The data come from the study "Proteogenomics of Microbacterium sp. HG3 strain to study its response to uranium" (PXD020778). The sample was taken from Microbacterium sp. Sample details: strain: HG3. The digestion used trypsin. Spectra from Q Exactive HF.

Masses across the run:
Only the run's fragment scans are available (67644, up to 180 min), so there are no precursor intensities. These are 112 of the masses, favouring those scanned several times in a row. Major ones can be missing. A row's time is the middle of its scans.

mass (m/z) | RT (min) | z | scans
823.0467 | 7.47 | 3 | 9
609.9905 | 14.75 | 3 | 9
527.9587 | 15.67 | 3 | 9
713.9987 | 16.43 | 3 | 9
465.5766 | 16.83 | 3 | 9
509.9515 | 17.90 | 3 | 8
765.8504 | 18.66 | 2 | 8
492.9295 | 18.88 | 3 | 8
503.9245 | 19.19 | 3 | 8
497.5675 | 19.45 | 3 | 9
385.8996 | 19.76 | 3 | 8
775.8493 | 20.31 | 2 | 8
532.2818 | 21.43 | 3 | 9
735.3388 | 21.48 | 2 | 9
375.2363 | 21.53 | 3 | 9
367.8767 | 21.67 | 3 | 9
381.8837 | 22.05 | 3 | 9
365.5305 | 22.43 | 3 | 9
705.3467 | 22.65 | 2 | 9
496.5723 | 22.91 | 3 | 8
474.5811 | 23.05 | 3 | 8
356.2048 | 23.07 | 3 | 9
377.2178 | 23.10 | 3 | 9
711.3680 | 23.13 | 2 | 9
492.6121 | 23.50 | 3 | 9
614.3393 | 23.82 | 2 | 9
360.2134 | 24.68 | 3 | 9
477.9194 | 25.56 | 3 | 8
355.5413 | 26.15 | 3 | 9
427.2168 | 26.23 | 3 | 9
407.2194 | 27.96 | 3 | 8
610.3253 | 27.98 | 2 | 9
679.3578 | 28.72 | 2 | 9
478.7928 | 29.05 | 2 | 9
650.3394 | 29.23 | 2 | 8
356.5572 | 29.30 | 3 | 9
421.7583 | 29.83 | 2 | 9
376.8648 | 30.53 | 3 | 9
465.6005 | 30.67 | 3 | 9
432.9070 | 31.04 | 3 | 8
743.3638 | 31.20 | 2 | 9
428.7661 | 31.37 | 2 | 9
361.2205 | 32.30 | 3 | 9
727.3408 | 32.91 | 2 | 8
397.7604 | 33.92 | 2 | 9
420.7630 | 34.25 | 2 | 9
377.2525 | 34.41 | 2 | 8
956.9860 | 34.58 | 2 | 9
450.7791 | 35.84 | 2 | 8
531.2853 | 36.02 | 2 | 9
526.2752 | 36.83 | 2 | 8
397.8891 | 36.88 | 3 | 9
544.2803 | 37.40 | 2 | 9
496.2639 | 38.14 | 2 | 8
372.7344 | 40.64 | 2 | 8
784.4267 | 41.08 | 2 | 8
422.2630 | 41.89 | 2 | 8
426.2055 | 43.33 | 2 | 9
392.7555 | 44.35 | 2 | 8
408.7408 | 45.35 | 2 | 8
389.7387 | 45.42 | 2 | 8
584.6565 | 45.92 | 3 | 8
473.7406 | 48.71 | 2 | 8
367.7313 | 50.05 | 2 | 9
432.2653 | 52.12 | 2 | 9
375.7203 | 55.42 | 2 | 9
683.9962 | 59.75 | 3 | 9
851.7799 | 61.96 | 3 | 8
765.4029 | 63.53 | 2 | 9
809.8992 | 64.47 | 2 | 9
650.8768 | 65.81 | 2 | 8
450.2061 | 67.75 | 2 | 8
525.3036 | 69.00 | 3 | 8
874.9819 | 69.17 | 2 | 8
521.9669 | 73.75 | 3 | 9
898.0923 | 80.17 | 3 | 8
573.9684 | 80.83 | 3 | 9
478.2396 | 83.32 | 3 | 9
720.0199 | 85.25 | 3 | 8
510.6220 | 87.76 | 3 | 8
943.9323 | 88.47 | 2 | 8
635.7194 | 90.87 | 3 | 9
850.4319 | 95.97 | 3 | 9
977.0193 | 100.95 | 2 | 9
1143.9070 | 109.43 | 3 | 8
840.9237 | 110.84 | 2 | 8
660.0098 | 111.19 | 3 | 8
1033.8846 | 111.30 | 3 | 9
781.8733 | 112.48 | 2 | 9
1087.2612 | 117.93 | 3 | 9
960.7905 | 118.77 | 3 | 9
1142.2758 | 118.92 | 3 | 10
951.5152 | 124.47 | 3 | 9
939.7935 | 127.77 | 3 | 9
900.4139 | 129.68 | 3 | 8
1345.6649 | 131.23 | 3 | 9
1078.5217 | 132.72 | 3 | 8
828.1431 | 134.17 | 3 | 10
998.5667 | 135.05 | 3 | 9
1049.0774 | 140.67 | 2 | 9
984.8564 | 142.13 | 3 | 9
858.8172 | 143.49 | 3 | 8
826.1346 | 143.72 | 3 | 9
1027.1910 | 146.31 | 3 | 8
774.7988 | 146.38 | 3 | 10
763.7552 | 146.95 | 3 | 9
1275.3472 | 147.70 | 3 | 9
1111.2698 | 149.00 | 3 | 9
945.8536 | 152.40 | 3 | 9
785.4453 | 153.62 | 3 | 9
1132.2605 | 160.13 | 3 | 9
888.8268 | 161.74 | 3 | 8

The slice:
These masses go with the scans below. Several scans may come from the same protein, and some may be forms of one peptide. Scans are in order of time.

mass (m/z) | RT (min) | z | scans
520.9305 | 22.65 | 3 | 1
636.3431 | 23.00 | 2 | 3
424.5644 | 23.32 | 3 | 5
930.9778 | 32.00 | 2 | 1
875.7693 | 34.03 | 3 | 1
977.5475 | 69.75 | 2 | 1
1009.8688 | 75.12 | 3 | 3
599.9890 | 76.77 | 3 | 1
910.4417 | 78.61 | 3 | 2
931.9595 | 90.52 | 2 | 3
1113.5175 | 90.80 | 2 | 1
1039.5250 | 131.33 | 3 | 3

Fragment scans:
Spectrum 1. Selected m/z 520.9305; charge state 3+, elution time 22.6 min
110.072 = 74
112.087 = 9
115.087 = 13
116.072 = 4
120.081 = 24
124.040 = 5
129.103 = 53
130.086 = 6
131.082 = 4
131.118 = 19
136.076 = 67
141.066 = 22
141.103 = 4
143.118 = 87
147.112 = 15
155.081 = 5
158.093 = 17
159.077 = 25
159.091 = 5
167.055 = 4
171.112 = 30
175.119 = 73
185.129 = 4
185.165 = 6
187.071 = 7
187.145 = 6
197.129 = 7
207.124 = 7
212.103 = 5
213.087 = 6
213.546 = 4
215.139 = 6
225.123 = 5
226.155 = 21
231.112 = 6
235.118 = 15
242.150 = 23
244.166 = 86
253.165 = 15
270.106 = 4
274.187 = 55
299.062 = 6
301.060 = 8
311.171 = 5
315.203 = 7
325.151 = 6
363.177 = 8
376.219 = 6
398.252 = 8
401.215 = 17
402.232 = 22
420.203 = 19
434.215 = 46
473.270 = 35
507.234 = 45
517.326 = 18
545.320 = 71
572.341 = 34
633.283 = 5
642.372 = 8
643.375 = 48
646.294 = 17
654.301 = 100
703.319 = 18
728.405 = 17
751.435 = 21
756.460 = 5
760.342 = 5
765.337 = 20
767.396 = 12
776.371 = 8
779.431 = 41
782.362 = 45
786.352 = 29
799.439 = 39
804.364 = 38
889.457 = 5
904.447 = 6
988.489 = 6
Annotation:
- 175.119: y1 +R
- 363.177: y3 +GM
- 420.203: y4 +G
- 507.234: y5 +S
- 654.301: y6 +F
- 782.362: y7 +Q
- 398.252: b3 +LRQ
- 545.320: b4 +F
- 642.372: b5 +P
- 779.431: b6 +H
- 158.093: y1-NH3
- 765.337: y7-NH3
- 253.165: b2-NH3
- 517.326: a4
- 751.435: a6
- 110.072: immonium H
- 112.087: immonium R-NH3
- 120.081: immonium F
Peptide call: LRQFPHQFSGGMR, 0.90
Probably mixed in: RYNPDGTIAVASAPK/3 at m/z 520.61, with y1 147.112, y2 244.166, y3 315.203, y4 402.232, b3 434.215, y5 473.270, y6 572.341, y7 643.375, b5 646.294, b6 703.319, y8 756.460, b7 804.364, b9 988.489

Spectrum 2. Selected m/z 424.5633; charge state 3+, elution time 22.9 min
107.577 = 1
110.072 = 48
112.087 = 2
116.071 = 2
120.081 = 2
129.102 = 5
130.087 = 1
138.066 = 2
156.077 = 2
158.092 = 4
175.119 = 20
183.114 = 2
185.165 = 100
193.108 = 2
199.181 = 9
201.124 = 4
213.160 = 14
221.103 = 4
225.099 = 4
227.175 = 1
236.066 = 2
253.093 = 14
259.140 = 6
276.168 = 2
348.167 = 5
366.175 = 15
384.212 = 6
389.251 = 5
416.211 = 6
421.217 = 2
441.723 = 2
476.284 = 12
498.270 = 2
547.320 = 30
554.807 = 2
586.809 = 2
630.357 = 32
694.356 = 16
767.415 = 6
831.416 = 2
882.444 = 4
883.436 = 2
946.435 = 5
Annotation:
- 175.119: y1 +R
- 276.168: y2 +T
- 389.251: y3 +L
- 476.284: y4 +S
- 547.320: y5 +A
- 694.356: y6 +M(ox)
- 831.416: y7 +H
- 416.211: y7 2+
- 946.435: y8 +D
- 586.809: y10 2+ +IL
- 213.160: b2 +VI
- 883.436: b8
- 158.092: y1-NH3
- 259.140: y2-NH3
- 630.357: y6-CH4SO
- 767.415: y7-CH4SO
- 384.212: y7-CH4SO 2+
- 882.444: y8-CH4SO
- 554.807: y10-CH4SO 2+
- 185.165: a2
- 183.114: internal-SL-H2O
- 199.181: internal-IL-CO
- 201.124: internal-SL
- 225.099: internal-DH-CO
- 227.175: internal-IL
- 253.093: internal-DH
- 366.175: internal-LDH
- 110.072: immonium H
- 112.087: immonium R-NH3
Peptide call: VILDHM(ox)ASLTR, 0.99

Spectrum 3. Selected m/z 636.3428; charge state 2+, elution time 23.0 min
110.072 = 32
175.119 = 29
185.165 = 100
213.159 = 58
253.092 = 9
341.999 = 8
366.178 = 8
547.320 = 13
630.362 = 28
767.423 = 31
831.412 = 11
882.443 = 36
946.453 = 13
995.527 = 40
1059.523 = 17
The same neutral mass as scan 2, in a different charge state and at about the same time. Recurring here: scan 2's b2, y1, y5 and y7.
Annotation:
- 175.119: y1 +R
- 547.320: y5
- 831.412: y7 +HM(ox)
- 1059.523: y9 +LD
- 213.159: b2 +VI
- 882.443: y8-CH4SO
- 995.527: y9-CH4SO
- 185.165: a2
- 253.092: internal-DH
- 366.178: internal-LDH
- 110.072: immonium H
Peptide call: VILDHM(ox)ASLTR, 0.99

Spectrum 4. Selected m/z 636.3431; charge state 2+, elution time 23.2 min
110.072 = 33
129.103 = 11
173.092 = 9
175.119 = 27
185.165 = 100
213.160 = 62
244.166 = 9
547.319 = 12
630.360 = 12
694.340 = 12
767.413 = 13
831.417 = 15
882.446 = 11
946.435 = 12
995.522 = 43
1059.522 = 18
Same precursor as scan 3 and at about the same time. Recurring here: that scan's b2, y1, y5, y7 and y9.
Annotation:
- 175.119: y1 +R
- 547.319: y5
- 831.417: y7 +HM(ox)
- 946.435: y8 +D
- 1059.522: y9 +L
- 213.160: b2 +VI
- 630.360: y6-CH4SO
- 767.413: y7-CH4SO
- 882.446: y8-CH4SO
- 995.522: y9-CH4SO
- 185.165: a2
- 110.072: immonium H
Peptide call: VILDHM(ox)ASLTR, 0.99

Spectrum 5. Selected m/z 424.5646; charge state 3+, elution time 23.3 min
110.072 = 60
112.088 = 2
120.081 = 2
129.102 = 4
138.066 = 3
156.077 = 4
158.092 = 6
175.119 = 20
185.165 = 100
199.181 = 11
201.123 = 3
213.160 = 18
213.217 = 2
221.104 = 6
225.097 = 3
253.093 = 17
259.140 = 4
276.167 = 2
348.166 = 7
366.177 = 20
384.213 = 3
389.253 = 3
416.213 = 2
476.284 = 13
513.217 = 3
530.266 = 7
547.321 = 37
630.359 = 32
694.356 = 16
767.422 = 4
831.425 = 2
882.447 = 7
Same neutral mass as scan 4, in a different charge state and at about the same time. Shared peaks include scan 4's b2, y1 and y5.
Annotation:
- 175.119: y1 +R
- 276.167: y2 +T
- 389.253: y3 +L
- 476.284: y4 +S
- 547.321: y5 +A
- 694.356: y6 +M(ox)
- 416.213: y7 2+ +H
- 530.266: y9 2+ +LD
- 213.160: b2 +VI
- 158.092: y1-NH3
- 259.140: y2-NH3
- 630.359: y6-CH4SO
- 767.422: y7-CH4SO
- 384.213: y7-CH4SO 2+
- 882.447: y8-CH4SO
- 185.165: a2
- 201.123: internal-SL
- 225.097: internal-DH-CO
- 253.093: internal-DH
- 366.177: internal-LDH
- 513.217: internal-LDHM(ox)
- 110.072: immonium H
- 112.088: immonium R-NH3
Peptide call: VILDHM(ox)ASLTR, 0.99

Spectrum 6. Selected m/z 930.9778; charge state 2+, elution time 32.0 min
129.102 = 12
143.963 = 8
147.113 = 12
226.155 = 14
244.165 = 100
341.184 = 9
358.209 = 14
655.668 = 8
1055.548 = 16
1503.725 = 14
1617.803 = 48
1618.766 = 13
Annotation:
- 147.113: y1 +K
- 244.165: y2 +P
- 358.209: y3 +N
- 1055.548: b10
- 129.102: y1-H2O
- 226.155: y2-H2O
- 341.184: y3-NH3
Peptide call: GRIVEQGTVDETFANPK, 0.90

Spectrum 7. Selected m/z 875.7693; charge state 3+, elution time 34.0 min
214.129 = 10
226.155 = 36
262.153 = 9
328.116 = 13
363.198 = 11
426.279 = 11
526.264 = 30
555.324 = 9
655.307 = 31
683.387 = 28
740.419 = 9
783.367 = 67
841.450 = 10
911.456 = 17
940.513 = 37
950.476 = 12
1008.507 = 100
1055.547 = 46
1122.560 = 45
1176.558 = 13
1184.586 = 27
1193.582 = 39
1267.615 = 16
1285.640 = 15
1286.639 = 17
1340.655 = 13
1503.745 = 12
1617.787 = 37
Against scan 6, the neutral mass is about 764.35 Da heavier. Recurring here: scan 6's b10. Moved by the same mass: scan 6's y1 to 911.456 (y7 here), y2 to 1008.507 (y8 here), y3 to 1122.560 (y9 here).
Annotation:
- 262.153: y2 +SR
- 363.198: y3 +T
- 526.264: y4 +Y
- 655.307: y5 +E
- 783.367: y6 +Q
- 911.456: y7 +K
- 1008.507: y8 +P
- 1122.560: y9 +N
- 1193.582: y10 +A
- 1340.655: y11 +F
- 214.129: b2 +GR
- 426.279: b4 +IV
- 555.324: b5 +E
- 683.387: b6 +Q
- 740.419: b7 +G
- 841.450: b8 +T
- 940.513: b9 +V
- 1055.547: b10 +D
- 1184.586: b11 +E
- 1285.640: b12 +T
- 1503.745: b14 +FA
- 1617.787: b15 +N
- 1176.558: y10-NH3
- 1267.615: b12-H2O
- 226.155: internal-PK
- 1286.639: b12 isotope
Peptide call: GRIVEQGTVDETFANPKQEYTSR, 0.99

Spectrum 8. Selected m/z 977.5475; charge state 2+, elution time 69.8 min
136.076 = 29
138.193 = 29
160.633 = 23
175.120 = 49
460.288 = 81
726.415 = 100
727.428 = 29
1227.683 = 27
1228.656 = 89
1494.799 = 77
Annotation:
- 175.120: y1 +R
- 460.288: y4 +LAT
- 1227.683: y11
- 726.415: b6
Peptide call: VRELLDQVSLPQDLATR with an M+1 precursor, 0.50; alternatively VRELLDQVSLPQ(deam)DLATR, 0.05; alternatively VRELLDQ(deam)VSLPQDLATR, 0.05

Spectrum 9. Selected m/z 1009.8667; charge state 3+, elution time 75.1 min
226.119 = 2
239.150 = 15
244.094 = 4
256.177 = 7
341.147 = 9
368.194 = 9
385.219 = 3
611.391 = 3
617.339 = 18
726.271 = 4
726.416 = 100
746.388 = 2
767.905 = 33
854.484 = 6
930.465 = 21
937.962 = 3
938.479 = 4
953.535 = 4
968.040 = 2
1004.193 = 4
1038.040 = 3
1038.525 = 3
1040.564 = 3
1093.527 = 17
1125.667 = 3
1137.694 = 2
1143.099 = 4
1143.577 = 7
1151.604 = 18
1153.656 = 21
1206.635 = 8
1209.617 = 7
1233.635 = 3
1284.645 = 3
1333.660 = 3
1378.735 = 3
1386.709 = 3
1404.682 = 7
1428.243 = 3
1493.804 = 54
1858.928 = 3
Annotation:
- 617.339: y6
- 746.388: y7 +E
- 930.465: y9 +PS
- 1093.527: y10 +Y
- 767.905: y14 2+
- 937.962: y17 2+ +PQD
- 1038.040: y19 2+ +SL
- 1151.604: y21 2+ +QV
- 1386.709: y25 2+
- 256.177: b2 +VR
- 385.219: b3 +E
- 611.391: b5 +LL
- 726.416: b6 +D
- 854.484: b7 +Q
- 953.535: b8 +V
- 1040.564: b9 +S
- 1153.656: b10 +L
- 1493.804: b13 +PQD
- 968.040: b17 2+
- 1333.660: y12-NH3
- 1404.682: y13-NH3
- 1143.099: y21-NH3 2+
- 239.150: b2-NH3
- 368.194: b3-NH3
- 1125.667: a10
- 1004.193: precursor-NH3 3+
- 226.119: internal-PQ
- 244.094: internal-DQ
- 341.147: internal-PQD
Peptide call: VRELLDQVSLPQDLATRYPSELSGGQR, 0.99

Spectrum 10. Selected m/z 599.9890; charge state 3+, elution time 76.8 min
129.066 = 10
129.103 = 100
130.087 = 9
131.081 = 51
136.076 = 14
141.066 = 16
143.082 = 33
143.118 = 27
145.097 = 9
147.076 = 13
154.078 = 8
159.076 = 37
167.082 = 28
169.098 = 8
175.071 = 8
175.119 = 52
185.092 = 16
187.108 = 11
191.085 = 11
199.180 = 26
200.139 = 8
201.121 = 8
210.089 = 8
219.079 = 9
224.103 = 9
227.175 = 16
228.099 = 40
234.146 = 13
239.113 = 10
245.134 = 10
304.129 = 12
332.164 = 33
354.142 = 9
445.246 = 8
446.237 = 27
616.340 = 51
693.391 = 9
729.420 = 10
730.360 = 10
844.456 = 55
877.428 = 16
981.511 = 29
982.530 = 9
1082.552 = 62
Annotation:
- 175.119: y1 +R
- 446.237: y4 +AAE
- 616.340: y6 +GL
- 729.420: y7 +L
- 844.456: y8 +D
- 981.511: y9 +H
- 1082.552: y10 +T
- 159.076: b2 +GT
- 141.066: b2-H2O
- 228.099: b3-H2O
- 131.081: a2
- 143.082: internal-AA
- 191.085: internal-SM-CO
- 199.180: internal-LL-CO
- 219.079: internal-SM
- 227.175: internal-LL
- 239.113: internal-TH
- 245.134: internal-ML
- 332.164: internal-SML
- 354.142: internal-THD
- 445.246: internal-SMLL
Peptide call: GTSMLLITHDLGLAAER, 0.99

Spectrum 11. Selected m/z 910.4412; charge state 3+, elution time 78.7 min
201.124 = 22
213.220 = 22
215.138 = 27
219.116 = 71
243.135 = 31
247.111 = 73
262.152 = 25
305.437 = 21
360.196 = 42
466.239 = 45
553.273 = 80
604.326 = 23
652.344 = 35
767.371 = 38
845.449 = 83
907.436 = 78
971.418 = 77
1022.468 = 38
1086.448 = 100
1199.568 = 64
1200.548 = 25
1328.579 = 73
Annotation:
- 262.152: y2 +SR
- 466.239: y4 +GF
- 553.273: y5 +S
- 652.344: y6 +V
- 767.371: y7 +D
- 971.418: y9 +GM(ox)
- 1086.448: y10 +D
- 1328.579: y12 +EI
- 247.111: b2 +M(ox)V
- 360.196: b3 +L
- 845.449: b7
- 219.116: a2
- 215.138: internal-TI
- 243.135: internal-LE
Peptide call: M(ox)VLKLEDPTSGTIEIDGM(ox)DVSGFSR, 0.90

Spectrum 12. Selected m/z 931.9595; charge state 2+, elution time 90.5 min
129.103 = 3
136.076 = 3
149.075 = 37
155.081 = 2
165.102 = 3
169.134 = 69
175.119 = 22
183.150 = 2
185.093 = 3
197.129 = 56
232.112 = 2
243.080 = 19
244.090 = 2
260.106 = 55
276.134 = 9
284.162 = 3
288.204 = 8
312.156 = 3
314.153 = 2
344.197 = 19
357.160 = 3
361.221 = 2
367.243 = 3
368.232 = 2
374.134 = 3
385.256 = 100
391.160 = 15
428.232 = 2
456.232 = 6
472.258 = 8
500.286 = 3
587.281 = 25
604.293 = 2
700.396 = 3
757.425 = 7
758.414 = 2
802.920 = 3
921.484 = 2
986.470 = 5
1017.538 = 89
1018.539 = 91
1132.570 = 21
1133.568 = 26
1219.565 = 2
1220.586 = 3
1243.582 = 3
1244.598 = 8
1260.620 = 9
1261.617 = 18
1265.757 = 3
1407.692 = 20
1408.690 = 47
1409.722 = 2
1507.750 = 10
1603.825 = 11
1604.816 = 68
Annotation:
- 175.119: y1 +R
- 288.204: y2 +L
- 385.256: y3 +P
- 500.286: y4 +D
- 700.396: y6 +SL
- 757.425: y7 +G
- 1017.538: y9 +PY
- 1132.570: y10 +D
- 1260.620: y11 +Q
- 1407.692: y12 +F
- 1603.825: y14 +PV
- 260.106: b2 +MQ
- 357.160: b3 +P
- 456.232: b4 +V
- 367.243: y3-H2O
- 368.232: y3-NH3
- 1243.582: y11-NH3
- 243.080: b2-NH3
- 232.112: a2
- 428.232: a4
- 169.134: internal-PV-CO
- 197.129: internal-PV
- 276.134: internal-FQ
- 344.197: internal-PVF
- 391.160: internal-FQD
- 472.258: internal-QPVF
- 587.281: internal-PVFQD
- 136.076: immonium Y
- 1018.539: y9 isotope
- 1133.568: y10 isotope
Peptide call: MQPVFQDPYGSLDPLR, 0.99

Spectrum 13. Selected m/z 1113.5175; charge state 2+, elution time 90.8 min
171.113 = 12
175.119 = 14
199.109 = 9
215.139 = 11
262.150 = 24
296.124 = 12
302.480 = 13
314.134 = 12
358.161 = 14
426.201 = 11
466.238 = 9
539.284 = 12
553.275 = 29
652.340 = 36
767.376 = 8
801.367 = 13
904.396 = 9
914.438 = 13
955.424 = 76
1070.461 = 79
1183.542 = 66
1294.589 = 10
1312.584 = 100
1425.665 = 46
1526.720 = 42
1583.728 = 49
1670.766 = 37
Relative to scan 11, the neutral mass is about 503.28 Da lighter. Recurring here: scan 11's y2, y4, y5, y6 and y7.
Annotation:
- 175.119: y1 +R
- 262.150: y2 +S
- 466.238: y4 +GF
- 553.275: y5 +S
- 652.340: y6 +V
- 767.376: y7 +D
- 955.424: y9 +GM
- 1070.461: y10 +D
- 1183.542: y11 +I
- 1312.584: y12 +E
- 1425.665: y13 +I
- 1526.720: y14 +T
- 1583.728: y15 +G
- 1670.766: y16 +S
- 358.161: b3 +LED
- 801.367: b8
- 914.438: b9 +I
- 1294.589: y12-H2O
- 215.139: a2
- 171.113: internal-PT-CO
- 199.109: internal-PT
- 296.124: internal-DPT-H2O
- 314.134: internal-DPT
Peptide call: LEDPTSGTIEIDGMDVSGFSR, 0.99

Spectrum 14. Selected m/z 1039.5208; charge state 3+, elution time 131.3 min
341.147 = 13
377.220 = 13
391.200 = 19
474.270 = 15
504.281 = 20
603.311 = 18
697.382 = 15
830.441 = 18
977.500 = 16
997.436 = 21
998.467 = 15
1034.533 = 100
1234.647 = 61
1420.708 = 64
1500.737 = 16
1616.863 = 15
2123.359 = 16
Annotation:
- 474.270: y4
- 603.311: y5 +E
- 830.441: y7 +QV
- 977.500: y8 +F
- 1034.533: y9 +G
- 1234.647: y11 +SI
- 1420.708: y12 +W
- 1616.863: y14 +PV
- 504.281: b5
- 1500.737: b14
- 341.147: internal-PQD
Peptide call: AIGYVPQDPMSNLNPVWSIGFQVEEAVR, 0.90

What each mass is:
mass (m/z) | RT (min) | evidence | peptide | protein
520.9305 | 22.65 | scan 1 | LRQFPHQFSGGMR | ABC transporter ATP-binding protein (A0A4Y4B7W5)
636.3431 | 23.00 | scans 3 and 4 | VILDHM(ox)ASLTR | ABC transporter ATP-binding protein (A0A4Y4B7W5)
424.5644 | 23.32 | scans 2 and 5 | VILDHM(ox)ASLTR | ABC transporter ATP-binding protein (A0A4Y4B7W5)
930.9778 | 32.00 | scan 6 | GRIVEQGTVDETFANPK | ABC transporter ATP-binding protein (A0A4Y4B7W5)
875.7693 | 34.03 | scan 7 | GRIVEQGTVDETFANPKQEYTSR | ABC transporter ATP-binding protein (A0A4Y4B7W5)
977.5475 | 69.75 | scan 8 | VRELLDQVSLPQDLATR with an M+1 precursor (only a guess) | ABC transporter ATP-binding protein (A0A4Y4B7W5), if the peptide is right
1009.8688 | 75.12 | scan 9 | VRELLDQVSLPQDLATRYPSELSGGQR | ABC transporter ATP-binding protein (A0A4Y4B7W5)
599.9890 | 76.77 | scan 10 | GTSMLLITHDLGLAAER | ABC transporter ATP-binding protein (A0A4Y4B7W5)
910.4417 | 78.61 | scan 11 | M(ox)VLKLEDPTSGTIEIDGM(ox)DVSGFSR | ABC transporter ATP-binding protein (A0A4Y4B7W5)
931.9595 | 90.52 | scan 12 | MQPVFQDPYGSLDPLR | ABC transporter ATP-binding protein (A0A4Y4B7W5)
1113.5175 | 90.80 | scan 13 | LEDPTSGTIEIDGMDVSGFSR | ABC transporter ATP-binding protein (A0A4Y4B7W5)
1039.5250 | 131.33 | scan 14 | AIGYVPQDPMSNLNPVWSIGFQVEEAVR | ABC transporter ATP-binding protein (A0A4Y4B7W5)

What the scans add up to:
- Scans 1, 2, 3, 4, 5, 6, 7, 9, 10, 11, 12, 13 and 14: 10 peptides of ABC transporter ATP-binding protein (MLI01_17740, A0A4Y4B7W5, Microbacterium maritypicum). These scans cover residues 95-122, 153-165, 197-207, 210-226, 346-370, 380-395, 420-446 and 517-539 of its 554 residues. Scan 8 may belong here too.